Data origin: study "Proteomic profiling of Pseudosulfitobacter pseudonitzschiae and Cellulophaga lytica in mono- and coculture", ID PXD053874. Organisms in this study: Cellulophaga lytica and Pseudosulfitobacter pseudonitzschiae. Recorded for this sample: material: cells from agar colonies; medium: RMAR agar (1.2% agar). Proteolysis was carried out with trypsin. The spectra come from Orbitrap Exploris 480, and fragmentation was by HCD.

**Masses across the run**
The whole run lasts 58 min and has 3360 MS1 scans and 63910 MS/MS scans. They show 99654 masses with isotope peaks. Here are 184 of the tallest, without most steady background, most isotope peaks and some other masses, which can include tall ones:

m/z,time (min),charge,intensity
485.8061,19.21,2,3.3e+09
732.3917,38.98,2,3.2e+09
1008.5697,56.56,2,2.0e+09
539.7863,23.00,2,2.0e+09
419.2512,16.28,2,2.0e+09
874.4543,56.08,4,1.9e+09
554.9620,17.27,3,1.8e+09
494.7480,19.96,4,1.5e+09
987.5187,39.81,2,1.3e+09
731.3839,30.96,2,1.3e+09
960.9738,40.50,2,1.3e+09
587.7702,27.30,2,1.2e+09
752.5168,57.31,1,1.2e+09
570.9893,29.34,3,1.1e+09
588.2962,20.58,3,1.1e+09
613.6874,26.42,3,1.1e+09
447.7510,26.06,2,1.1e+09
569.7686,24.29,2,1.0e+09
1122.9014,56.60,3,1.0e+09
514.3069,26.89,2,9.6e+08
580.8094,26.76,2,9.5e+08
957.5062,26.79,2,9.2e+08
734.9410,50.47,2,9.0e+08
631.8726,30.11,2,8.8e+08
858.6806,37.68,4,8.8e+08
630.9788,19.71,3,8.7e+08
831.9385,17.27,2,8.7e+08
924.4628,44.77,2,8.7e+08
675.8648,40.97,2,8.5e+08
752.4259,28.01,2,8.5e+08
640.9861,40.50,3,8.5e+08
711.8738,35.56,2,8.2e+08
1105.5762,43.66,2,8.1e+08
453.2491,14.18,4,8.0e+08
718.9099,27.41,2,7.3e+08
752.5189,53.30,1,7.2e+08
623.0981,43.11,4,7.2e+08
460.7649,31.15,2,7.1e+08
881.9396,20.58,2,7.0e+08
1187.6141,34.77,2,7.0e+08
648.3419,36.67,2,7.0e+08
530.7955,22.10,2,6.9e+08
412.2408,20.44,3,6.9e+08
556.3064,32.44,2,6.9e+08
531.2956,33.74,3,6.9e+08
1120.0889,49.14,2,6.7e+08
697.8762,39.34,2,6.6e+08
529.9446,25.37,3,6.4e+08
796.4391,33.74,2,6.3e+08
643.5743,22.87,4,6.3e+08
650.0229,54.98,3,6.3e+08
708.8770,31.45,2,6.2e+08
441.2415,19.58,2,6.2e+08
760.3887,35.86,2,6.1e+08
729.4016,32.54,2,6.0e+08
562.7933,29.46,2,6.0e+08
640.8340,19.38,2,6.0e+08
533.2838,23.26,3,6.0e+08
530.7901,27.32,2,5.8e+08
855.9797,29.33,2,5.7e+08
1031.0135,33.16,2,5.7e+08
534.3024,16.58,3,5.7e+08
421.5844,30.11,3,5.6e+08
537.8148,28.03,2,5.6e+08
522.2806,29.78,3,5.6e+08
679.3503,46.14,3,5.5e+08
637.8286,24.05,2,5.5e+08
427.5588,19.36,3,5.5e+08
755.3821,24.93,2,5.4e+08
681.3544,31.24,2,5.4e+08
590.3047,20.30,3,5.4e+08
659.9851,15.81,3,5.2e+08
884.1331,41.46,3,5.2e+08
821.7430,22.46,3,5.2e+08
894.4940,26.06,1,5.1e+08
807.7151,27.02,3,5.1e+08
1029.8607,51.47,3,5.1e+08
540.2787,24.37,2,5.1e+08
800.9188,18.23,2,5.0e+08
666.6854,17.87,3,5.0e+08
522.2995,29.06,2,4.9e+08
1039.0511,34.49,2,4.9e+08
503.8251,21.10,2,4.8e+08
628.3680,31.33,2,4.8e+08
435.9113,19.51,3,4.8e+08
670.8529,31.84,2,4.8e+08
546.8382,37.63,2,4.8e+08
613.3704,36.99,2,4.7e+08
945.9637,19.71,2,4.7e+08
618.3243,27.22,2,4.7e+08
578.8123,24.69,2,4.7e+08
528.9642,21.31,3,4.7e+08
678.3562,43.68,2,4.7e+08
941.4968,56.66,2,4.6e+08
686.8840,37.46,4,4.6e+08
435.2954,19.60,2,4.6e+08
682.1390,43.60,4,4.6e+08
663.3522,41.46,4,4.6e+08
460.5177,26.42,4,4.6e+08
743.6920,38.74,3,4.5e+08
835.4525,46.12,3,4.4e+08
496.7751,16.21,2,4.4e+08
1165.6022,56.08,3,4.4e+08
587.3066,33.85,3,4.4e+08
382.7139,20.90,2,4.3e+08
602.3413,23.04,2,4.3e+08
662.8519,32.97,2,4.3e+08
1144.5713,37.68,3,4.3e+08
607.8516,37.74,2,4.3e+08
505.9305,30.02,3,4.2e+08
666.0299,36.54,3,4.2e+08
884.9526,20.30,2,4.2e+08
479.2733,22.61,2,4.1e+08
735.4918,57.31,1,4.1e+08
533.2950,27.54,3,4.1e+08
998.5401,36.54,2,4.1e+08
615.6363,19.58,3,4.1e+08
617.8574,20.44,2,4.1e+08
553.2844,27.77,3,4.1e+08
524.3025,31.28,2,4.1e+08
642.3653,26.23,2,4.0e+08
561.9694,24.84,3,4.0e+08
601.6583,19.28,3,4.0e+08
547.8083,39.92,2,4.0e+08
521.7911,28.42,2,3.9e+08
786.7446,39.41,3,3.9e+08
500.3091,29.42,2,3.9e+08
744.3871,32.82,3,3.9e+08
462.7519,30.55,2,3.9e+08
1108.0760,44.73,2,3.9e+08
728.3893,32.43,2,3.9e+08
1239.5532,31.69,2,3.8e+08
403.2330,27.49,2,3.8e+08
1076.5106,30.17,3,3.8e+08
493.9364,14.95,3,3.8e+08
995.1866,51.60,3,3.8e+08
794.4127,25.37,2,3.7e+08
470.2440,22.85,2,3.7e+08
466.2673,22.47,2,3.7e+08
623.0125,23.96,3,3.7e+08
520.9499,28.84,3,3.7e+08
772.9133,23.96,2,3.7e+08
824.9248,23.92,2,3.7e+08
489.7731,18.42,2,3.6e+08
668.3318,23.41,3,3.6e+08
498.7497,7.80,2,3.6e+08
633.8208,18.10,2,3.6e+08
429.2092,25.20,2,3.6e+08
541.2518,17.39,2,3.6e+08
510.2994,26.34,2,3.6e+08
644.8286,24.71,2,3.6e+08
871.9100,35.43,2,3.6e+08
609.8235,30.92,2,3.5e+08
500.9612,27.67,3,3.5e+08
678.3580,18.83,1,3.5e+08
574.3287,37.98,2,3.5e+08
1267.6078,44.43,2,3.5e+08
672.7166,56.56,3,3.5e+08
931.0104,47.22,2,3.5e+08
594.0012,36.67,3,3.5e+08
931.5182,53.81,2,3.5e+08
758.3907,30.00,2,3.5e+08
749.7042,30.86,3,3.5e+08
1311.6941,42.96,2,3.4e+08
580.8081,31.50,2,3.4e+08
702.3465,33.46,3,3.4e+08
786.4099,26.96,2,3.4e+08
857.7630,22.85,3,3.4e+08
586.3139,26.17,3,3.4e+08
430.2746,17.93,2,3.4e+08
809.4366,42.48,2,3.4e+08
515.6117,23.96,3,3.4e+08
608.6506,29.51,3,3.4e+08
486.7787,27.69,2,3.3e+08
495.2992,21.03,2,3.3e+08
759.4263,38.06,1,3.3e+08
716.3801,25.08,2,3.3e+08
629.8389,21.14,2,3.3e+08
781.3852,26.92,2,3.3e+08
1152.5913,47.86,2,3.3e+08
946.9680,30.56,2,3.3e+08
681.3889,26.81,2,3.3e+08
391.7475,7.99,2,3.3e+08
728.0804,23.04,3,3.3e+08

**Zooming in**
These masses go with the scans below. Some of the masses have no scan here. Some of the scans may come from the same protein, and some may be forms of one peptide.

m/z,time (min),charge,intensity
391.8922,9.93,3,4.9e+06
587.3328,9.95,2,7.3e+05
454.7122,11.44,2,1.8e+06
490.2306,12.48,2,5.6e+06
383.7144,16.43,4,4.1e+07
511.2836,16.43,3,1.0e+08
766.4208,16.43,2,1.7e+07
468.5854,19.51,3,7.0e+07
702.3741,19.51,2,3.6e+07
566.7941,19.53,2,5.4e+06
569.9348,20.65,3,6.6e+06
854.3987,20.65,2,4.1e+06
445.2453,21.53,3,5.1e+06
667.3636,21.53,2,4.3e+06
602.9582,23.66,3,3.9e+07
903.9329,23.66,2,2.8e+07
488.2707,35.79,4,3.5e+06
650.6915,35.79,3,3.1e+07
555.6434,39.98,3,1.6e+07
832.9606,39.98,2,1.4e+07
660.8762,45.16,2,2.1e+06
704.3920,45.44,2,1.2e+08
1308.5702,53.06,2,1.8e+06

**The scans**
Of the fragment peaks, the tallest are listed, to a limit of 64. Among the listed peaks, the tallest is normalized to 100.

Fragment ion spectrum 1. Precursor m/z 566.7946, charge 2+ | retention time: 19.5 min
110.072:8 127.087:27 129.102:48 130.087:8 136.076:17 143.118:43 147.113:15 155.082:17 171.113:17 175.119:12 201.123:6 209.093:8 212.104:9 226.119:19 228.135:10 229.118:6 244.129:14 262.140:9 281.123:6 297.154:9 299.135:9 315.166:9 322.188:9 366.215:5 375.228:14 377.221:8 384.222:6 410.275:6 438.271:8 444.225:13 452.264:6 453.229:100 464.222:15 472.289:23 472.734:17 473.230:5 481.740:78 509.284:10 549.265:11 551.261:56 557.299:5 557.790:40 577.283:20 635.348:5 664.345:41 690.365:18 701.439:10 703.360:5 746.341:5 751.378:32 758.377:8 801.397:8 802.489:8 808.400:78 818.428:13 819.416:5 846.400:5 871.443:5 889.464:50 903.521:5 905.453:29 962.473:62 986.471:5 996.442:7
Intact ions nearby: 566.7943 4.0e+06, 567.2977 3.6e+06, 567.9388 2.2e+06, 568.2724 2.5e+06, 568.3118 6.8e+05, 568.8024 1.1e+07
Suggested sequence: DKAQISDLDK
Probability: 0.99
Ions assigned:
y1-H2O 129.102
y1-NH3 130.087
y1 147.113
b2-H2O 226.119
b2 244.129
y2 262.140
b3-H2O 297.154
b3 315.166
y3 375.228
y4-NH3 473.230
y9²⁺ 509.284
precursor-H2O²⁺ 557.790
y5 577.283
y6 690.365
b7 758.377
y7-NH3 801.397
y7 818.428
b8 871.443
y8 889.464
b9 986.471

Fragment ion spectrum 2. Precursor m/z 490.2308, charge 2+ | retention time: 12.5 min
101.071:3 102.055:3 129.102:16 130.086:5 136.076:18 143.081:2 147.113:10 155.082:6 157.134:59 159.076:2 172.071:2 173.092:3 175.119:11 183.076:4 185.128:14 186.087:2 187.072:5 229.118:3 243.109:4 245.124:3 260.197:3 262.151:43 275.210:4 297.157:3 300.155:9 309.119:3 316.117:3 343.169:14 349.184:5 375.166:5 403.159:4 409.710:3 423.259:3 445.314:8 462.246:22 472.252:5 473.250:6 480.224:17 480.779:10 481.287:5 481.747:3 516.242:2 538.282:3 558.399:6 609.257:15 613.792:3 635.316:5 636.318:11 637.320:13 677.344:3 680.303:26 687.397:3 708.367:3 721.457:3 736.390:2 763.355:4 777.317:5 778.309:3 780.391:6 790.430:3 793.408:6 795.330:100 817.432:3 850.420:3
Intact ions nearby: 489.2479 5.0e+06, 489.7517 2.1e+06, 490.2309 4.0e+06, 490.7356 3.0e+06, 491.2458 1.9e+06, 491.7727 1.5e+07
Suggested sequence: AIDAEMSSR
Probability: 0.99
Ions assigned:
imm. E 102.055
a2 157.134
int DA-CO 159.076
y1 175.119
b2 185.128
int DA 187.072
int ID 229.118
y2-NH3 245.124
y2 262.151
b3 300.155
y3 349.184
y4 480.224
y6 680.303
y7-H2O 777.317
y7-NH3 778.309
y7 795.330

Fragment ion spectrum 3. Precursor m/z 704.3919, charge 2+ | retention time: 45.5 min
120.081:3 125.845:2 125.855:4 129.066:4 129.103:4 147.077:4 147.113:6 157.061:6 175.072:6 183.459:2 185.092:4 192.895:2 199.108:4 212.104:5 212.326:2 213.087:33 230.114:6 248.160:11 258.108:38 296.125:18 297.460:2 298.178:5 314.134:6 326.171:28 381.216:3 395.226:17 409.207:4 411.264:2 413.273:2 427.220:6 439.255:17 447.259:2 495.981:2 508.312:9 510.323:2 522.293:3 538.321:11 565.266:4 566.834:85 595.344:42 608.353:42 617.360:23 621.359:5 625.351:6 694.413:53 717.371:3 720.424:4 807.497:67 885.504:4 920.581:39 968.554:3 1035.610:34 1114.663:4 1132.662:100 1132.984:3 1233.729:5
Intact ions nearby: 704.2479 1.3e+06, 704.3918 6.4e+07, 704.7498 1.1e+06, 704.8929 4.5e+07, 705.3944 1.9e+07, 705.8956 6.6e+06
Suggested sequence: SSTPDILVSIFTK
Probability: 0.99
Ions assigned:
imm. F 120.081
y1-H2O 129.103
a2 147.077
y1 147.113
b2-H2O 157.061
b2 175.072
int PD-CO 185.092
int TP 199.108
int PD 213.087
y2 248.160
b3-H2O 258.108
int TPD-H2O 296.125
int TPD 314.134
int PDI 326.171
y3 395.226
int ILVS 413.273
int TPDI 427.220
int PDIL 439.255
int VSIF 447.259
y4 508.312
int PDILV 538.321
y10²⁺ 566.834
y5 595.344
y11-H2O²⁺ 608.353
y11²⁺ 617.360
int PDILVS 625.351
y6 694.413
y7 807.497
y8 920.581
y9 1035.610
y10 1132.662

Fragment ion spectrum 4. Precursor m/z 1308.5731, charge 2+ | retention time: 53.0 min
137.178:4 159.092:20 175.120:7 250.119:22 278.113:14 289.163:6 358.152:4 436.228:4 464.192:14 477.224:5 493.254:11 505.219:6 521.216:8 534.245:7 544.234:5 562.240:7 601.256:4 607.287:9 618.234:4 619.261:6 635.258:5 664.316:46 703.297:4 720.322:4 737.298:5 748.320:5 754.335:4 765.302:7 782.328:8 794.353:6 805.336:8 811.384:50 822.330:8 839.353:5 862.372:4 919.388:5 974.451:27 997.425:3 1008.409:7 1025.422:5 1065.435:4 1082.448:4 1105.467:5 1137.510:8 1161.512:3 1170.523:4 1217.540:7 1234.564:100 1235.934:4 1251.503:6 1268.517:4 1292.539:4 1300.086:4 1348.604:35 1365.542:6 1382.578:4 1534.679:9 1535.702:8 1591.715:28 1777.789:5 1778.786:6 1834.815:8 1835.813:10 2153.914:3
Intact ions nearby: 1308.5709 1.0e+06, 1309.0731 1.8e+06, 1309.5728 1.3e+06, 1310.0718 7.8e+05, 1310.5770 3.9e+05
Suggested sequence: NYWGGGFGWGWNPYYFGNGFNR
Probability: 0.99
Ions assigned:
imm. W 159.092
y1 175.120
a2 250.119
b2 278.113
y2 289.163
int GWN 358.152
y3 436.228
b3 464.192
y4 493.254
b4 521.216
int WGWN 544.234
y5 607.287
b6-NH3 618.234
b6 635.258
y6 664.316
a7 754.335
b7-NH3 765.302
b7 782.328
y7-NH3 794.353
y7 811.384
b8-NH3 822.330
b8 839.353
y8 974.451
a9 997.425
b9-NH3 1008.409
b9 1025.422
b10-NH3 1065.435
b10 1082.448
y9 1137.510
y20-NH3²⁺ 1161.512
y10-NH3 1217.540
y10 1234.564
b11-NH3 1251.503
b11 1268.517
y11 1348.604
b12-NH3 1365.542
b12 1382.578
y12 1534.679
y13 1591.715
y14 1777.789
y14 iso1 1778.786
y15 1834.815
y15 iso1 1835.813

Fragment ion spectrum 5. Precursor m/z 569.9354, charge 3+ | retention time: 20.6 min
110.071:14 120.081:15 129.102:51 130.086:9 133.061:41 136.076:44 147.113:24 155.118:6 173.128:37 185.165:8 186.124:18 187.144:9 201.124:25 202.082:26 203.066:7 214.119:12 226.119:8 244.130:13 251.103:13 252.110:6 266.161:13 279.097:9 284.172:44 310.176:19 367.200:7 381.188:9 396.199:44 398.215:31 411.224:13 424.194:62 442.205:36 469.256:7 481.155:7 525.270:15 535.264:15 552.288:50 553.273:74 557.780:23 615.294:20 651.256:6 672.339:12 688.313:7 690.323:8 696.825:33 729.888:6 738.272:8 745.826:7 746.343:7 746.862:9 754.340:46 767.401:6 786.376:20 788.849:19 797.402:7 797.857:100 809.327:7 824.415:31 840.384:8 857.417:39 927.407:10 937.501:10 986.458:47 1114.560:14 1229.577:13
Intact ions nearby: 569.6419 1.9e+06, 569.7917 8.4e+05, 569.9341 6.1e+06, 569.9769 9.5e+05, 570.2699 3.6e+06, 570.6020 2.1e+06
Suggested sequence: LSDYDKEANFNTYK
Probability: 0.99
Ions assigned:
imm. F 120.081
y1-H2O 129.102
y1-NH3 130.086
imm. Y 136.076
y1 147.113
a2 173.128
b2 201.124
int SD 203.066
int DK 244.130
int DY-CO 251.103
int DY 279.097
y2 310.176
y3 411.224
int SDYD 481.155
y4 525.270
y9²⁺ 557.780
y10²⁺ 615.294
y5 672.339
y11-NH3²⁺ 688.313
y11²⁺ 696.825
y12-NH3²⁺ 745.826
y12²⁺ 754.340
y6 786.376
y13-H2O²⁺ 788.849
y13²⁺ 797.857
y7-NH3 840.384
y7 857.417
y8 986.458
y9 1114.560
y10 1229.577

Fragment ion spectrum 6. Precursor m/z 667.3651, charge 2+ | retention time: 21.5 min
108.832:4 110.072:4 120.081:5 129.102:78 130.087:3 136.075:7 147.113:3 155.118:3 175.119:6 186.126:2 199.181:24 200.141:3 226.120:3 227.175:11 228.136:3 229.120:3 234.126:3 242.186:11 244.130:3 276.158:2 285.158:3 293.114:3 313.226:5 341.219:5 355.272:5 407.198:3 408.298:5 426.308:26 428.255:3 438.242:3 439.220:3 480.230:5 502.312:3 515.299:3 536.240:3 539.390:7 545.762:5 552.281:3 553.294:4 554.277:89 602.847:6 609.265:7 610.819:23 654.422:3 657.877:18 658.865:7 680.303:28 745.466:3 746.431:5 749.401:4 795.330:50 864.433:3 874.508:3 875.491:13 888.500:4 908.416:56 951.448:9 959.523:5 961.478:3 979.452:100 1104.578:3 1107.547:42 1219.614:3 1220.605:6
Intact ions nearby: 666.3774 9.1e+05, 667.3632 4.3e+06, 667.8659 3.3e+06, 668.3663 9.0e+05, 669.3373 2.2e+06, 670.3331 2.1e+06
Relative to scan 2, the neutral mass is about 354.27 Da heavier. The peaks in common include that scan's y1, y6 and y7. Moved by the same mass: that scan's b2 to 539.390 (b5 here), b3 to 654.422 (b6 here).
Suggested sequence: ILKAIDAEMSSR
Probability: 0.99
Ions assigned:
y1 175.119
a2 199.181
int KA 200.141
b2 227.175
int ID 229.120
int LK 242.186
int LKA 313.226
b3 355.272
b4-H2O 408.298
b4 426.308
b5 539.390
y10-NH3²⁺ 545.762
y10²⁺ 554.277
y5 609.265
y11²⁺ 610.819
b6 654.422
y6 680.303
y7 795.330
y8 908.416
y9 979.452
y10 1107.547

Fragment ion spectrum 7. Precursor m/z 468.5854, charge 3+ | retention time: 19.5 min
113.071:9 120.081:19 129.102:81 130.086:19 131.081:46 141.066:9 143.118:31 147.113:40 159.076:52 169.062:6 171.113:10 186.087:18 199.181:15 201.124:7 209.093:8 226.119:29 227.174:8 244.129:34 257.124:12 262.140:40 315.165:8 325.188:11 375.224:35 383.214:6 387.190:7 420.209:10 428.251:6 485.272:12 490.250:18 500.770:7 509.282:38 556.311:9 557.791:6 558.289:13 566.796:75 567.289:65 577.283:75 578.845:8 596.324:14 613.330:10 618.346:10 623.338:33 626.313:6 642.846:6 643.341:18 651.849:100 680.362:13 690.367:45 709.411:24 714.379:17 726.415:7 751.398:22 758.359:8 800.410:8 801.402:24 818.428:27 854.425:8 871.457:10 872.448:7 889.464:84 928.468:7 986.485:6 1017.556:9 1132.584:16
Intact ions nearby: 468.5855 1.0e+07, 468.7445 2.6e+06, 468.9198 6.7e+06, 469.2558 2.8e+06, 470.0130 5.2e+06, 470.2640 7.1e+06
Compared with scan 1, the neutral mass is about 271.16 Da heavier. The two peak together, so the shorter may have broken off the longer in the ion source. Recurring here: scan 1's y1, y2, y3, y5, y6, y7, y8 and y9²⁺.
Suggested sequence: TGIDKAQISDLDK
Probability: 0.99
Ions assigned:
y1-H2O 129.102
y1-NH3 130.086
a2 131.081
b2-H2O 141.066
int GI-CO 143.118
y1 147.113
b2 159.076
int GI 171.113
int IS 201.124
y2-H2O 244.129
y2 262.140
int DKA 315.165
y3 375.224
b4 387.190
int IDKA 428.251
y4 490.250
y9-NH3²⁺ 500.770
y9²⁺ 509.282
y10-H2O²⁺ 557.791
y10-NH3²⁺ 558.289
y10²⁺ 566.796
y5 577.283
y11²⁺ 623.338
y12-H2O²⁺ 642.846
y12-NH3²⁺ 643.341
y12²⁺ 651.849
y6 690.367
b7 714.379
y7-H2O 800.410
y7-NH3 801.402
y7 818.428
y8-H2O 871.457
y8 889.464
y9 1017.556
y10 1132.584

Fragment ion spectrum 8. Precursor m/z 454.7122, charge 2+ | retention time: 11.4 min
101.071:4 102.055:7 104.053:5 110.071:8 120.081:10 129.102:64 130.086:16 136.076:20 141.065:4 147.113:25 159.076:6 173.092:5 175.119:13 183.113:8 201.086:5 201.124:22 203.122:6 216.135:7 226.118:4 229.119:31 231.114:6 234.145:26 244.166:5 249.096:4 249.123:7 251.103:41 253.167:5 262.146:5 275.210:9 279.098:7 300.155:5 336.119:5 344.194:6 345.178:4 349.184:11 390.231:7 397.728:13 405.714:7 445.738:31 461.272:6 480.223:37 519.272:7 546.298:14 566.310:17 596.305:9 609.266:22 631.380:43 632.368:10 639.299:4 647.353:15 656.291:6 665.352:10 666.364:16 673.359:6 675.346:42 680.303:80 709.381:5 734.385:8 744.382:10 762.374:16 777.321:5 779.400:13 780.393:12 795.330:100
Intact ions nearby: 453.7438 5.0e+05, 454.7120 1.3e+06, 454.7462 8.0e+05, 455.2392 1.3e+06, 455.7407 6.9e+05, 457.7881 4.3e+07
Against scan 2, this peptide measures about 71.04 Da lighter. Shared peaks include scan 2's y1, y3, y4, y6 and y7. Shifted by that mass: scan 2's b3 to 229.119 (b2 here).
Suggested sequence: IDAEMSSR
Probability: 0.99
Ions assigned:
imm. E 102.055
imm. M 104.053
y1 175.119
a2 201.124
b2 229.119
b3 300.155
y3 349.184
y4 480.223
y5 609.266
y6 680.303
y7-H2O 777.321
y7 795.330

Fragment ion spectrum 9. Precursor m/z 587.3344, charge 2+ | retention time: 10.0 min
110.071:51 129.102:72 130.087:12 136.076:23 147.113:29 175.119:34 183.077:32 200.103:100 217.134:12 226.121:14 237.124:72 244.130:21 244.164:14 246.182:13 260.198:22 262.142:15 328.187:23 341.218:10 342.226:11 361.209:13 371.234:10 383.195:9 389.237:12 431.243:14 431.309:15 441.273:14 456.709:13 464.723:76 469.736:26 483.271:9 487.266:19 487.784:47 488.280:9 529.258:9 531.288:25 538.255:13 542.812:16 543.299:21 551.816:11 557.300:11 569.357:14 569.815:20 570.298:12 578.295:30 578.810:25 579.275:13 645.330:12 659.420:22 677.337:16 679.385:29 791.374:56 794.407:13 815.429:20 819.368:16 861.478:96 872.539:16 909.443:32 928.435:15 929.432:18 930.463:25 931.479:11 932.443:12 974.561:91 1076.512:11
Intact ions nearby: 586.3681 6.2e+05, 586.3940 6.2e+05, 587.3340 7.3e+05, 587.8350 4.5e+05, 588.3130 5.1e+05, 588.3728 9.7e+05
Suggested sequence: AQISDLDKKR
Probability: 0.90
Ions assigned:
y1 175.119
b2-NH3 183.077
b2 200.103
b4-NH3 383.195
y7²⁺ 431.243
y3 431.309
y8²⁺ 487.784
y9-H2O²⁺ 542.812
y9-NH3²⁺ 543.299
y9²⁺ 551.816
y5 659.420
y7 861.478
y8 974.561

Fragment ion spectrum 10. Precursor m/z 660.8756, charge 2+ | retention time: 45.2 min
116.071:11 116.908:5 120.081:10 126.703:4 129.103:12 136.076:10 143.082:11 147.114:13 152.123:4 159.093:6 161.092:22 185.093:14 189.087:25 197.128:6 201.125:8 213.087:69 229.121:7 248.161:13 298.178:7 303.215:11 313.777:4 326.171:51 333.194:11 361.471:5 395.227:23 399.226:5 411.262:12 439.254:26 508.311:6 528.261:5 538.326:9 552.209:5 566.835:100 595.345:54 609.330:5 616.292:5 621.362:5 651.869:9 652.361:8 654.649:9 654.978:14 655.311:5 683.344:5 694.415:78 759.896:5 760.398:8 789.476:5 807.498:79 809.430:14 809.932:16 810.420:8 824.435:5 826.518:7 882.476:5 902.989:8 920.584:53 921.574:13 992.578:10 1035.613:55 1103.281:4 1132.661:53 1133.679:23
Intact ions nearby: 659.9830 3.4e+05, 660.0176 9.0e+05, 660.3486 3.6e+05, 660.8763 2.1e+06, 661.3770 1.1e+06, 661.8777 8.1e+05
Against scan 3, the neutral mass is about 87.03 Da lighter. Shared peaks include that scan's y4, y5, y6, y7, y8, y9, y10 and y10²⁺.
Suggested sequence: STPDILVSIFTK
Probability: 0.99
Ions assigned:
imm. F 120.081
y1-H2O 129.103
y1 147.114
a2 161.092
int PD-CO 185.093
b2 189.087
int SI 201.125
int PD 213.087
y2 248.161
int PDI 326.171
y3 395.227
int PDIL 439.254
y4 508.311
int PDILV 538.326
y10²⁺ 566.835
y5 595.345
b6-H2O 609.330
precursor-H2O²⁺ 651.869
precursor-NH3²⁺ 652.361
y6 694.415
y7 807.498
y8 920.584
y9 1035.613
y10 1132.661

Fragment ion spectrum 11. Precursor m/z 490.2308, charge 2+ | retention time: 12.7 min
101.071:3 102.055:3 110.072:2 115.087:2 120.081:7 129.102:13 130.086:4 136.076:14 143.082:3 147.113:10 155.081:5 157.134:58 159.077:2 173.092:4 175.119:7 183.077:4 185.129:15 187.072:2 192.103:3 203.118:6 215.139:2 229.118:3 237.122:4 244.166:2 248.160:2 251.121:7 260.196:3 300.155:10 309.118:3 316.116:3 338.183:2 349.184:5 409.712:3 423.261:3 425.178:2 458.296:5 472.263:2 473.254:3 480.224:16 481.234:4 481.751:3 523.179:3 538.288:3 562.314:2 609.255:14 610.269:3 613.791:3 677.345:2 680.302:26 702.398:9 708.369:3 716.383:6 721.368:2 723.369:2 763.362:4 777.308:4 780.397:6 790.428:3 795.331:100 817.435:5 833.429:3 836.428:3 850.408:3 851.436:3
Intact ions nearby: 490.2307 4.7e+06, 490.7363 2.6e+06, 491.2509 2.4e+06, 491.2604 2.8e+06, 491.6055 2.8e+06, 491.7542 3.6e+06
The same precursor as scan 2 and at about the same time. The peaks in common include scan 2's b2, b3, y1, y3, y4, y6 and y7.
Suggested sequence: AIDAEMSSR
Probability: 0.99
Ions assigned:
imm. E 102.055
a2 157.134
int DA-CO 159.077
y1 175.119
b2 185.129
int DA 187.072
int ID 229.118
b3 300.155
int DAE 316.116
y3 349.184
y4 480.224
y6 680.302
y7 795.331

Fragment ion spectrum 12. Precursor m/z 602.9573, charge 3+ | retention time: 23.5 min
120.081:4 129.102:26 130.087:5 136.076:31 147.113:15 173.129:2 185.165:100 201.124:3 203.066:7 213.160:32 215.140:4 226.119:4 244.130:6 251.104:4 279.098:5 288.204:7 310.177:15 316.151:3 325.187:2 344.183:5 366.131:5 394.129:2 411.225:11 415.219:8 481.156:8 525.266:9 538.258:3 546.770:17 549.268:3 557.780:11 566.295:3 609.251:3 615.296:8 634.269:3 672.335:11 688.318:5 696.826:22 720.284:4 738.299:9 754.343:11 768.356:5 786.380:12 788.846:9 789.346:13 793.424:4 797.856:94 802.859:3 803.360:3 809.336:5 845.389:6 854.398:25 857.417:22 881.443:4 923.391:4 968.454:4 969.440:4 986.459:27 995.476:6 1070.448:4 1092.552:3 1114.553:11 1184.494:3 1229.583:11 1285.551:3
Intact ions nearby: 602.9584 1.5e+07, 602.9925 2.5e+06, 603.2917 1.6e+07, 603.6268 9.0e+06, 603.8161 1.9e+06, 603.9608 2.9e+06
Against scan 5, the neutral mass is about 99.07 Da heavier. The peaks in common include scan 5's y8, y9, y9²⁺, y10, y10²⁺, y11²⁺, y12²⁺ and y13²⁺.
Suggested sequence: VLSDYDKEANFNTYK
Probability: 0.99
Ions assigned:
imm. F 120.081
y1-H2O 129.102
y1-NH3 130.087
imm. Y 136.076
y1 147.113
int LS-CO 173.129
a2 185.165
int LS 201.124
int SD 203.066
b2 213.160
int DK 244.130
int DY-CO 251.104
int DY 279.098
y2 310.177
int LSD 316.151
int SDY 366.131
y3 411.225
b4 415.219
int SDYD 481.156
y4 525.266
y9-NH3²⁺ 549.268
y9²⁺ 557.780
y10²⁺ 615.296
y5 672.335
y11-NH3²⁺ 688.318
y11²⁺ 696.826
y12²⁺ 754.343
y6 786.380
y13-H2O²⁺ 788.846
y13-NH3²⁺ 789.346
y13²⁺ 797.856
y14-H2O²⁺ 845.389
y14²⁺ 854.398
y7 857.417
y8-H2O 968.454
y8-NH3 969.440
y8 986.459
y9 1114.553
y10 1229.583

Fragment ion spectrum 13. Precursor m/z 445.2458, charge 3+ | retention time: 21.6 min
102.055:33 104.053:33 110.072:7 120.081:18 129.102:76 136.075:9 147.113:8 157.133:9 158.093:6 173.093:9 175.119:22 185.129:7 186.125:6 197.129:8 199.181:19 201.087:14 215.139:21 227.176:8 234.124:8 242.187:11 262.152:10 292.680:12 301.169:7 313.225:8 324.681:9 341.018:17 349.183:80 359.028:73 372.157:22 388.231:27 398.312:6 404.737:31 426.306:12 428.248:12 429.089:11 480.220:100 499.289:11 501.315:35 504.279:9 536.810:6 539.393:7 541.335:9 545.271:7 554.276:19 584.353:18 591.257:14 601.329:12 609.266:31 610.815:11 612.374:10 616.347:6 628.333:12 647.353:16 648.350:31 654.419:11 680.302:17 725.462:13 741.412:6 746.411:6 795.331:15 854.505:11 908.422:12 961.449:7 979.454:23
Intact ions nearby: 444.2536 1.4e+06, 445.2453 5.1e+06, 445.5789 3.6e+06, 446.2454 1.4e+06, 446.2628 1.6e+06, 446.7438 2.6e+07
The same neutral mass as scan 6, at another charge and at about the same time. Shared peaks include scan 6's y1, y5, y6, y7, y8, y9, y10²⁺ and y11²⁺.
Suggested sequence: ILKAIDAEMSSR
Probability: 0.99
Ions assigned:
imm. E 102.055
imm. M 104.053
int AI-CO 157.133
y1-NH3 158.093
int AE-CO 173.093
y1 175.119
int AI 185.129
a2 199.181
int AE 201.087
b2 227.176
int LK 242.187
y2 262.152
int LKA 313.225
y3 349.183
a4 398.312
b4 426.306
int KAID 428.248
y4 480.220
b5 539.393
y10-H2O²⁺ 545.271
y10²⁺ 554.276
y5-H2O 591.257
y5 609.266
y11²⁺ 610.815
b6 654.419
y6 680.302
b7 725.462
y7 795.331
b8 854.505
y8 908.422
y9-H2O 961.449
y9 979.454

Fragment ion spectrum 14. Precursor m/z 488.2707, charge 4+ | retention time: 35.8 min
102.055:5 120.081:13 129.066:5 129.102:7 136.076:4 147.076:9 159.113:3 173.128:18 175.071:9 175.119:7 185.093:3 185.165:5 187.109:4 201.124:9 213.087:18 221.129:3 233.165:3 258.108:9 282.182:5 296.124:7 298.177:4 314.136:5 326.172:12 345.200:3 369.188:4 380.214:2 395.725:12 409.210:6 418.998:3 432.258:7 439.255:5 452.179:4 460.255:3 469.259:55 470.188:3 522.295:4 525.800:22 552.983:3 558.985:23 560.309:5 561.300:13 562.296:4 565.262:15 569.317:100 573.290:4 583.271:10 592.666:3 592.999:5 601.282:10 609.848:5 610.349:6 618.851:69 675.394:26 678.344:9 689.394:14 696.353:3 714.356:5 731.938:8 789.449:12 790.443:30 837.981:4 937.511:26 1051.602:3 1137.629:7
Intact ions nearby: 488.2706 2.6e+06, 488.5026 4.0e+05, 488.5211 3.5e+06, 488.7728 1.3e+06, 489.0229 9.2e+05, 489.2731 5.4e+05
Compared with scan 3, this peptide measures about 542.28 Da heavier. Recurring here: scan 3's b2. Shifted by that mass, divided by the ion's charge: scan 3's y1 to 689.394 (y5 here), y2 to 790.443 (y6 here), y3 to 937.511 (y7 here), y5 to 1137.629 (y9 here), y10²⁺ to 837.981 (y14²⁺ here).
Suggested sequence: SSTPDILVSIFTKEKER
Probability: 0.99
Ions assigned:
imm. E 102.055
imm. F 120.081
a2 147.076
int VS-CO 159.113
int SI-CO 173.128
b2 175.071
y1 175.119
int PD-CO 185.093
int VS 187.109
int SI 201.124
int PD 213.087
b3-H2O 258.108
int TPD-H2O 296.124
int TPD 314.136
int PDI 326.172
y5²⁺ 345.200
y6²⁺ 395.725
y3 432.258
int PDIL 439.255
y7-H2O²⁺ 460.255
y7²⁺ 469.259
b5-H2O 470.188
y8²⁺ 525.800
y14³⁺ 558.985
y9-H2O²⁺ 560.309
y4 561.300
y9²⁺ 569.317
a6 573.290
b6-H2O 583.271
y15³⁺ 592.666
y15³⁺ iso1 592.999
b6 601.282
y10-H2O²⁺ 609.848
y10-H2O²⁺ iso1 610.349
y10²⁺ 618.851
y11²⁺ 675.394
y5 689.394
b7-H2O 696.353
y12²⁺ 731.938
y13²⁺ 789.449
y6 790.443
y14²⁺ 837.981
y7 937.511
y9 1137.629

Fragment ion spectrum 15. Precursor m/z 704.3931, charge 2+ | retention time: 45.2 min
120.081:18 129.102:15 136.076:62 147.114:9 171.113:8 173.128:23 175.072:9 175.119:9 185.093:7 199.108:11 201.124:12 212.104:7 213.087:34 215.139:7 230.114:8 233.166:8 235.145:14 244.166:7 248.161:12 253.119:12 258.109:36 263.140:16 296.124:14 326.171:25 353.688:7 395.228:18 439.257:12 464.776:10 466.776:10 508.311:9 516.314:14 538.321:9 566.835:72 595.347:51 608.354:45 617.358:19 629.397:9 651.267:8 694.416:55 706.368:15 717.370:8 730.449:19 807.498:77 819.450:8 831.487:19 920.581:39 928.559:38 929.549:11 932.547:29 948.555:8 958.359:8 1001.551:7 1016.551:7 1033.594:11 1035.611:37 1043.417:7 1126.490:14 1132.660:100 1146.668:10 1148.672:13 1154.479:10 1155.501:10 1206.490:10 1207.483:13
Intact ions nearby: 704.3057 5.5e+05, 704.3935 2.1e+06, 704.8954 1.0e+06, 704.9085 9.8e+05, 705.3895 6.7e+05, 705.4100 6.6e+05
Same precursor as scan 3 and at about the same time. The peaks in common include that scan's y5, y6, y7, y8, y9, y10, y10²⁺ and y11²⁺.
Suggested sequence: SSTPDILVSIFTK
Probability: 0.99
Ions assigned:
imm. F 120.081
y1-H2O 129.102
y1 147.114
int TP-CO 171.113
int SI-CO 173.128
b2 175.072
int PD-CO 185.093
int TP 199.108
int SI 201.124
int PD 213.087
y2 248.161
b3-H2O 258.109
int PDI 326.171
y3 395.228
int PDIL 439.257
y4 508.311
int PDILV 538.321
y10²⁺ 566.835
y5 595.347
y11-H2O²⁺ 608.354
y11²⁺ 617.358
y6 694.416
y7 807.498
y8 920.581
y9 1035.611
y10 1132.660

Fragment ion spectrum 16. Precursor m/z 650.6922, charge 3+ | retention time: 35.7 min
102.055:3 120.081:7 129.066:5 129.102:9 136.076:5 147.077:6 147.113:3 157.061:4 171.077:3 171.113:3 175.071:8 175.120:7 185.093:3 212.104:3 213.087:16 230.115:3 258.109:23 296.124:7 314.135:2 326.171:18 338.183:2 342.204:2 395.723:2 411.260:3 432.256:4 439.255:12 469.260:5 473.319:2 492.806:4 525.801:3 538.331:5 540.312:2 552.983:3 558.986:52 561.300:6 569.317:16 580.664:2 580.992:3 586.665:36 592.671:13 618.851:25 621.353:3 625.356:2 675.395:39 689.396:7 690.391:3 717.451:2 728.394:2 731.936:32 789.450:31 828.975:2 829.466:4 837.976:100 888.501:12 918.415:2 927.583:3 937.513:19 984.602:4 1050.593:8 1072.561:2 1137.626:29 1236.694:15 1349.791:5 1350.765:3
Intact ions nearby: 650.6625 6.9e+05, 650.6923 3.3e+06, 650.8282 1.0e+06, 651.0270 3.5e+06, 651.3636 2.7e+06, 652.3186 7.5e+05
The same neutral mass as scan 14, in a different charge state and at about the same time. Recurring here: scan 14's y9²⁺, y10²⁺, y11²⁺, y12²⁺, y13²⁺, y14²⁺, y14³⁺ and y15³⁺.
Suggested sequence: SSTPDILVSIFTKEKER
Probability: 0.99
Ions assigned:
imm. E 102.055
imm. F 120.081
a2 147.077
b2-H2O 157.061
b2 175.071
y1 175.120
int PD-CO 185.093
int PD 213.087
b3-H2O 258.109
int TPD-H2O 296.124
int TPD 314.135
int PDI 326.171
int DIL 342.204
y6²⁺ 395.723
y3 432.256
int PDIL 439.255
y7²⁺ 469.260
y8²⁺ 525.801
y14³⁺ 558.986
y4 561.300
y9²⁺ 569.317
y15³⁺ 592.671
y10²⁺ 618.851
int PDILVS 625.356
y11²⁺ 675.395
y5 689.396
y12²⁺ 731.936
y13²⁺ 789.450
y14-H2O²⁺ 828.975
y14-NH3²⁺ 829.466
y14²⁺ 837.976
y15²⁺ 888.501
y7 937.513
y8 1050.593
y9 1137.626
y10 1236.694
y11 1349.791

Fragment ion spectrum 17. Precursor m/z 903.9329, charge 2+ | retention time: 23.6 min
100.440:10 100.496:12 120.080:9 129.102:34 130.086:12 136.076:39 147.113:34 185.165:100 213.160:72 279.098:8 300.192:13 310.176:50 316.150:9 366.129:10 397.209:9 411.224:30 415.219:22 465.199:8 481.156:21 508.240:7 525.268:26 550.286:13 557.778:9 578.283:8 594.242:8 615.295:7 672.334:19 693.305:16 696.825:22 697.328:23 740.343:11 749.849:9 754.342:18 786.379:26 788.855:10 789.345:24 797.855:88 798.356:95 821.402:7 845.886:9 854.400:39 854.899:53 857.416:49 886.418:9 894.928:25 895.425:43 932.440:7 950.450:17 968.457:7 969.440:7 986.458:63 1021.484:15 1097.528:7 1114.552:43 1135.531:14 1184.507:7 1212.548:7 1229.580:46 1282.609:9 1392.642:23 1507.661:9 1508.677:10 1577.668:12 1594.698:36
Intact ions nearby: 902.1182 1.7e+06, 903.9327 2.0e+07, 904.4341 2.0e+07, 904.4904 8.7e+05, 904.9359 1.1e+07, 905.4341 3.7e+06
Same neutral mass as scan 12, at another charge and at about the same time. Shared peaks include scan 12's y9, y9²⁺, y10, y10²⁺, y11²⁺, y12²⁺, y13²⁺ and y14²⁺.
Suggested sequence: VLSDYDKEANFNTYK
Probability: 0.99
Ions assigned:
imm. F 120.080
y1-H2O 129.102
y1-NH3 130.086
imm. Y 136.076
y1 147.113
a2 185.165
b2 213.160
int DY 279.098
b3 300.192
y2 310.176
int LSD 316.150
int SDY 366.129
b4-H2O 397.209
y3 411.224
b4 415.219
int SDYD 481.156
y4-NH3 508.240
y4 525.268
a5 550.286
y9²⁺ 557.778
b5 578.283
y10²⁺ 615.295
y5 672.334
b6 693.305
y11²⁺ 696.825
y11²⁺ iso1 697.328
b13-H2O²⁺ 740.343
y12²⁺ 754.342
y6 786.379
y13-H2O²⁺ 788.855
y13-NH3²⁺ 789.345
y13²⁺ 797.855
y13²⁺ iso1 798.356
b7 821.402
y14-NH3²⁺ 845.886
y14²⁺ 854.400
y14²⁺ iso1 854.899
y7 857.416
precursor-H2O²⁺ 894.928
precursor-NH3²⁺ 895.425
b8-H2O 932.440
b8 950.450
y8-H2O 968.457
y8-NH3 969.440
y8 986.458
b9 1021.484
y9-NH3 1097.528
y9 1114.552
b10 1135.531
y10-NH3 1212.548
y10 1229.580
y11 1392.642
y12 1507.661
y13-NH3 1577.668
y13 1594.698

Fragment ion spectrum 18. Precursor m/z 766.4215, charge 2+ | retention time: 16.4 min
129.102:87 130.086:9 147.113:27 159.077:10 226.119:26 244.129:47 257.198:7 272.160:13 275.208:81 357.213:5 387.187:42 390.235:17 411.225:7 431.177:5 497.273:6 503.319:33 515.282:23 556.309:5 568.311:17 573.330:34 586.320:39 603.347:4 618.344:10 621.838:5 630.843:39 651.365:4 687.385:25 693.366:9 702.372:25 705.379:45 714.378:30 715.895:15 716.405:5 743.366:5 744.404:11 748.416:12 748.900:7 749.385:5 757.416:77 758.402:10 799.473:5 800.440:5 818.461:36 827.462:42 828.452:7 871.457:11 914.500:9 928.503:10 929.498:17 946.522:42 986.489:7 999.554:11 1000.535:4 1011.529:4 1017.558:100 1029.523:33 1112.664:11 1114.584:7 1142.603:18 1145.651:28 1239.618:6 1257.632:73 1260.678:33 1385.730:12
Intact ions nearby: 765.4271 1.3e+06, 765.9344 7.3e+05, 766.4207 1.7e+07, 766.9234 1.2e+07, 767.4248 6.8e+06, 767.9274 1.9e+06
Relative to scan 7, the neutral mass is about 128.09 Da heavier. Recurring here: that scan's b2, b4, b7 and y1. Moved by the same mass: scan 7's y2 to 390.235 (y3 here), y3 to 503.319 (y4 here), y4 to 618.344 (y5 here), y5 to 705.379 (y6 here), y6 to 818.461 (y7 here).
Suggested sequence: TGIDKAQISDLDKK
Probability: 0.99
Ions assigned:
y1-H2O 129.102
y1-NH3 130.086
y1 147.113
b2 159.077
int DK 244.129
y2-H2O 257.198
b3 272.160
y2 275.208
int IDK 357.213
b4 387.187
y3 390.235
int SDLD 431.177
b5-H2O 497.273
y4 503.319
b5 515.282
b6-H2O 568.311
y10²⁺ 573.330
b6 586.320
y5 618.344
y11-H2O²⁺ 621.838
y11²⁺ 630.843
y12²⁺ 687.385
b13²⁺ 693.366
y6 705.379
b7 714.378
y13²⁺ 715.895
precursor-H2O²⁺ 757.416
a8 799.473
y7 818.461
b8 827.462
b9 914.500
y8-H2O 928.503
y8-NH3 929.498
y8 946.522
y9-H2O 999.554
y9-NH3 1000.535
y9 1017.558
b10 1029.523
b11 1142.603
y10 1145.651
b12-H2O 1239.618
b12 1257.632
y11 1260.678
b13 1385.730

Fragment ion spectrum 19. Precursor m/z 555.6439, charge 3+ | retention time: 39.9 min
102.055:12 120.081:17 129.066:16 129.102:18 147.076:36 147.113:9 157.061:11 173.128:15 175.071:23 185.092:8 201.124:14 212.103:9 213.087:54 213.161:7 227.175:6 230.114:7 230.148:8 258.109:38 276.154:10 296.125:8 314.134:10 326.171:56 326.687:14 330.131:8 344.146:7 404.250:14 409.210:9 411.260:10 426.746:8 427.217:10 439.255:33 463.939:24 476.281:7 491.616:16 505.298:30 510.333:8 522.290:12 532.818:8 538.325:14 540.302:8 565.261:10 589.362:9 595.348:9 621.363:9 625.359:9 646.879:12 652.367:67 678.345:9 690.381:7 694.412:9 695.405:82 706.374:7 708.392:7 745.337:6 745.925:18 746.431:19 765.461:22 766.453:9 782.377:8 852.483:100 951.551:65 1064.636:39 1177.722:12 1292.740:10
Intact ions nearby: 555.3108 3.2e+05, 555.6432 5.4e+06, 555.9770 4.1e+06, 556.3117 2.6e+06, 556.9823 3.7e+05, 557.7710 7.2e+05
Relative to scan 15, the neutral mass is about 257.14 Da heavier. The peaks in common include scan 15's b2 and y1. Shifted by that mass: that scan's y2 to 505.298 (y4 here), y3 to 652.367 (y5 here), y5 to 852.483 (y7 here), y6 to 951.551 (y8 here), y7 to 1064.636 (y9 here).
Suggested sequence: SSTPDILVSIFTKEK
Probability: 0.99
Ions assigned:
imm. E 102.055
imm. F 120.081
y1-H2O 129.102
a2 147.076
y1 147.113
b2-H2O 157.061
int SI-CO 173.128
b2 175.071
int PD-CO 185.092
int SI 201.124
int PD 213.087
int LV 213.161
int IL 227.175
b3-H2O 258.109
y2 276.154
int TPD-H2O 296.125
int TPD 314.134
int PDI 326.171
y5²⁺ 326.687
y3 404.250
y7²⁺ 426.746
int TPDI 427.217
int PDIL 439.255
y12³⁺ 463.939
y8²⁺ 476.281
y4 505.298
y9²⁺ 532.818
int PDILV 538.325
y10²⁺ 589.362
int PDILVS 625.359
y11²⁺ 646.879
y5 652.367
y12²⁺ 695.405
y13²⁺ 745.925
y13²⁺ iso1 746.431
y7 852.483
y8 951.551
y9 1064.636
y10 1177.722
y11 1292.740

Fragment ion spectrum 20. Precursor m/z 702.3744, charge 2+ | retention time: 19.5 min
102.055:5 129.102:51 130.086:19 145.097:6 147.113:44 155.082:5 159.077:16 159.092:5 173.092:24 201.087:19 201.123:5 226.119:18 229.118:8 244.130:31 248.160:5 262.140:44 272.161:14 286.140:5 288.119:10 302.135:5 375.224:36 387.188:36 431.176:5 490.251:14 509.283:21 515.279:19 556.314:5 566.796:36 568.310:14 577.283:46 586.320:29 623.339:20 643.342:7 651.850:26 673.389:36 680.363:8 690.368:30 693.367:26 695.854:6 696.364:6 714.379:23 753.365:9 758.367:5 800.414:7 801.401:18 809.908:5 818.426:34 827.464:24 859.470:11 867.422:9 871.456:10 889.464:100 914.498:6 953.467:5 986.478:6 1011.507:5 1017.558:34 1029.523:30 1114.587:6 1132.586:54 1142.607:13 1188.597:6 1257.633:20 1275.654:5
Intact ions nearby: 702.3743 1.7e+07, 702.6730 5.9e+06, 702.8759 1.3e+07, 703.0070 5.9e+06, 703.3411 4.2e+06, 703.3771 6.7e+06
Same neutral mass as scan 7, at another charge and at about the same time. Recurring here: that scan's y7, y8, y9, y9²⁺, y10, y10²⁺, y11²⁺ and y12²⁺.
Suggested sequence: TGIDKAQISDLDK
Probability: 0.99
Ions assigned:
y1-H2O 129.102
y1-NH3 130.086
y1 147.113
b2 159.077
int IS 201.123
int ID 229.118
y2-H2O 244.130
y2 262.140
b3 272.161
int GID 286.140
y3 375.224
b4 387.188
int SDLD 431.176
y4 490.251
y9²⁺ 509.283
b5 515.279
y10²⁺ 566.796
b6-H2O 568.310
y5 577.283
b6 586.320
y11²⁺ 623.339
y12-NH3²⁺ 643.342
y12²⁺ 651.850
y6 690.368
precursor-H2O²⁺ 693.367
b7-H2O 696.364
b7 714.379
y7-H2O 800.414
y7-NH3 801.401
y7 818.426
b8 827.464
y8-H2O 871.456
y8 889.464
b9 914.498
b10-H2O 1011.507
y9 1017.558
b10 1029.523
y10 1132.586
b11 1142.607
b12 1257.633
Another precursor seems to contribute: AETADIDTTNNTWPAKETK/3 at m/z 702.67, with b2 201.087, y2 248.160, b3 302.135, y6 673.389, y7 859.470, y10 1188.597

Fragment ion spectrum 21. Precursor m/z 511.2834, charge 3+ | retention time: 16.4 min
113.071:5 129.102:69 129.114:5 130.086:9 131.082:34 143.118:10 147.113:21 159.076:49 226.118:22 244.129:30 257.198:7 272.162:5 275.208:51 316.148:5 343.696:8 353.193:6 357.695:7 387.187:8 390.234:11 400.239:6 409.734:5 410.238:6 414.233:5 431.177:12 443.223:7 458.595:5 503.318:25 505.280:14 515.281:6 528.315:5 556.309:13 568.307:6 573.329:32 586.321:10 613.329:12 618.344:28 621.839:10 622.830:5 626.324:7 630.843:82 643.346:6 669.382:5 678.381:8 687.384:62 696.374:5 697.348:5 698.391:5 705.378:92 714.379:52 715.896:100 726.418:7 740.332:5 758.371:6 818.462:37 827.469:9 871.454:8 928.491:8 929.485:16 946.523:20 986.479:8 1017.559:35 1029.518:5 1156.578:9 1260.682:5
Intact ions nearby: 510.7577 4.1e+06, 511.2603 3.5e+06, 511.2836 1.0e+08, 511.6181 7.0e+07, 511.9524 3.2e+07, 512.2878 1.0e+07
The same neutral mass as scan 18, in a different charge state and at about the same time. The peaks in common include that scan's y7, y8, y9, y10²⁺, y11, y11²⁺, y12²⁺ and y13²⁺.
Suggested sequence: TGIDKAQISDLDKK
Probability: 0.99
Ions assigned:
y1-H2O 129.102
y1-NH3 130.086
a2 131.082
y1 147.113
b2 159.076
int DK 244.129
y2-H2O 257.198
b3 272.162
y2 275.208
int ISD 316.148
y6²⁺ 353.193
b7²⁺ 357.695
b4 387.187
y3 390.234
y7²⁺ 409.734
b8²⁺ 414.233
int SDLD 431.177
int DKAQ 443.223
y12³⁺ 458.595
y4 503.318
precursor-H2O³⁺ 505.280
b5 515.281
b6-H2O 568.307
y10²⁺ 573.329
b6 586.321
y5 618.344
y11-H2O²⁺ 621.839
y11²⁺ 630.843
y12-H2O²⁺ 678.381
y12²⁺ 687.384
b7-H2O 696.374
b7-NH3 697.348
y6 705.378
b7 714.379
y13²⁺ 715.896
y7 818.462
b8 827.469
y8-NH3 929.485
y8 946.523
y9 1017.559
b10 1029.518
y11 1260.682

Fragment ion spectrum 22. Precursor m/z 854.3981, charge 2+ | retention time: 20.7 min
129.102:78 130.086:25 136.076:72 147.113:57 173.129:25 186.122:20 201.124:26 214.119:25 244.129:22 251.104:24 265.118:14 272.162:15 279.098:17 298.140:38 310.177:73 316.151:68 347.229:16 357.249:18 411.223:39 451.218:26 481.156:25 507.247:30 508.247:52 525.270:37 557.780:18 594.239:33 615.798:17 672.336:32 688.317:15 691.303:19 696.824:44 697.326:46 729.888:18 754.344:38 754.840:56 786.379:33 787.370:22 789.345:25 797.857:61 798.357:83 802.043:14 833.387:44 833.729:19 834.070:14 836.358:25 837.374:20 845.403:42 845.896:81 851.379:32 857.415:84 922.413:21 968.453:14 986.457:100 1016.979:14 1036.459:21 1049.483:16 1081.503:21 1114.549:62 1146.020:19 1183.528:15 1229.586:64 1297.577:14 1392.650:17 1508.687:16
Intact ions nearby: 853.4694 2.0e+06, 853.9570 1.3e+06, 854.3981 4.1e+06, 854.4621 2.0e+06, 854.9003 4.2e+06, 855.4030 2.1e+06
The same neutral mass as scan 5, in a different charge state and at about the same time. The peaks in common include that scan's y7, y8, y9, y9²⁺, y10, y11²⁺, y12²⁺ and y13²⁺.
Suggested sequence: LSDYDKEANFNTYK
Probability: 0.99
Ions assigned:
y1-H2O 129.102
y1-NH3 130.086
imm. Y 136.076
y1 147.113
a2 173.129
b2 201.124
int DK 244.129
int DY-CO 251.104
int TY 265.118
int DY 279.098
b3-H2O 298.140
y2 310.177
b3 316.151
y3 411.223
int SDYD 481.156
y4-NH3 508.247
y4 525.270
y9²⁺ 557.780
b5 594.239
y5 672.336
y11-NH3²⁺ 688.317
b12-NH3²⁺ 691.303
y11²⁺ 696.824
y11²⁺ iso1 697.326
y12²⁺ 754.344
y12²⁺ iso1 754.840
y6 786.379
y13-NH3²⁺ 789.345
y13²⁺ 797.857
y13²⁺ iso1 798.357
precursor-H2O²⁺ 845.403
precursor-NH3²⁺ 845.896
b7 851.379
y7 857.415
b8 922.413
y8-H2O 968.453
y8 986.457
b9 1036.459
y9 1114.549
b10 1183.528
y10 1229.586
b11 1297.577
y11 1392.650

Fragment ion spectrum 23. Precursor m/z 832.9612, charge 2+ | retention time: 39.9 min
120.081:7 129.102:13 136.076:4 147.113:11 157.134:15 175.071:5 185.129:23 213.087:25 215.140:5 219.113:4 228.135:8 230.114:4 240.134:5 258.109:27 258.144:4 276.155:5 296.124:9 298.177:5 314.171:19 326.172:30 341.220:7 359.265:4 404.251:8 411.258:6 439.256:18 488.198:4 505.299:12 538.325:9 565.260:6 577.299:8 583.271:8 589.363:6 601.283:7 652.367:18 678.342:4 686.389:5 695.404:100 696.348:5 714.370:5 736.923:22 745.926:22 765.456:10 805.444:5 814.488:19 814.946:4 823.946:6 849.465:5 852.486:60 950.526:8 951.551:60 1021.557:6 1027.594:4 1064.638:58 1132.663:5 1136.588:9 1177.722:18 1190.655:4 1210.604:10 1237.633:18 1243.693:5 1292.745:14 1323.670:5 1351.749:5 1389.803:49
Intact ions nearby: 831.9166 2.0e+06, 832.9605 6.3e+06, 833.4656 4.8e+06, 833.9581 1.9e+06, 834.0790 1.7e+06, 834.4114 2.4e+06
Same neutral mass as scan 19, in a different charge state and at about the same time. Recurring here: that scan's y7, y8, y9, y10, y10²⁺, y11, y12²⁺ and y13²⁺.
Suggested sequence: SSTPDILVSIFTKEK
Probability: 0.99
Ions assigned:
imm. F 120.081
y1-H2O 129.102
y1 147.113
b2 175.071
int PD 213.087
b3-H2O 258.109
y2-H2O 258.144
y2 276.155
int PDI 326.172
y3 404.251
int PDIL 439.256
b5 488.198
y4 505.299
int PDILV 538.325
b6-H2O 583.271
y10²⁺ 589.363
b6 601.283
y5 652.367
y12²⁺ 695.404
b7 714.370
y13-H2O²⁺ 736.923
y13²⁺ 745.926
y6 765.456
precursor-H2O²⁺ 823.946
y7 852.486
y8 951.551
y9 1064.638
y10 1177.722
y11 1292.745
y12 1389.803

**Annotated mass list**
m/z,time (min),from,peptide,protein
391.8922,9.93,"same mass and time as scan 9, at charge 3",AQISDLDKKR,DUF4136 domain-containing protein (F0RBQ7)
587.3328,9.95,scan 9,AQISDLDKKR,DUF4136 domain-containing protein (F0RBQ7)
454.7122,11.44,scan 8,IDAEMSSR,DUF4136 domain-containing protein (F0RBQ7)
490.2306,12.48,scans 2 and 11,AIDAEMSSR,DUF4136 domain-containing protein (F0RBQ7)
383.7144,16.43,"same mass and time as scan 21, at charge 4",TGIDKAQISDLDKK,DUF4136 domain-containing protein (F0RBQ7)
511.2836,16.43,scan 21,TGIDKAQISDLDKK,DUF4136 domain-containing protein (F0RBQ7)
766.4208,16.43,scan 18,TGIDKAQISDLDKK,DUF4136 domain-containing protein (F0RBQ7)
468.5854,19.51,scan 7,TGIDKAQISDLDK,DUF4136 domain-containing protein (F0RBQ7)
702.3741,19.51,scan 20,TGIDKAQISDLDK,DUF4136 domain-containing protein (F0RBQ7)
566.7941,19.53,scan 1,DKAQISDLDK,DUF4136 domain-containing protein (F0RBQ7)
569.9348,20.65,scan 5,LSDYDKEANFNTYK,DUF4136 domain-containing protein (F0RBQ7)
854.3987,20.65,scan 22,LSDYDKEANFNTYK,DUF4136 domain-containing protein (F0RBQ7)
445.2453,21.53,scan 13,ILKAIDAEMSSR,DUF4136 domain-containing protein (F0RBQ7)
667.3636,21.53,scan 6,ILKAIDAEMSSR,DUF4136 domain-containing protein (F0RBQ7)
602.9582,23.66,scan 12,VLSDYDKEANFNTYK,DUF4136 domain-containing protein (F0RBQ7)
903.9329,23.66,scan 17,VLSDYDKEANFNTYK,DUF4136 domain-containing protein (F0RBQ7)
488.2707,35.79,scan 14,SSTPDILVSIFTKEKER,DUF4136 domain-containing protein (F0RBQ7)
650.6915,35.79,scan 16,SSTPDILVSIFTKEKER,DUF4136 domain-containing protein (F0RBQ7)
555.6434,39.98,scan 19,SSTPDILVSIFTKEK,DUF4136 domain-containing protein (F0RBQ7)
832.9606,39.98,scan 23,SSTPDILVSIFTKEK,DUF4136 domain-containing protein (F0RBQ7)
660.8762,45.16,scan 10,STPDILVSIFTK,DUF4136 domain-containing protein (F0RBQ7)
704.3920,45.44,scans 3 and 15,SSTPDILVSIFTK,DUF4136 domain-containing protein (F0RBQ7)
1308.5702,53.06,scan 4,NYWGGGFGWGWNPYYFGNGFNR,DUF4136 domain-containing protein (F0RBQ7)

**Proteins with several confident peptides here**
- Scans 1, 2, 3, 4, 5, 6, 7, 8, 9, 10, 11, 12, 13, 14, 15, 16, 17, 18, 19, 20, 21, 22 and 23: 14 peptides of DUF4136 domain-containing protein (Celly_0689, F0RBQ7). These scans cover residues 25-39, 46-72, 77-93 and 99-120 of its 184 residues.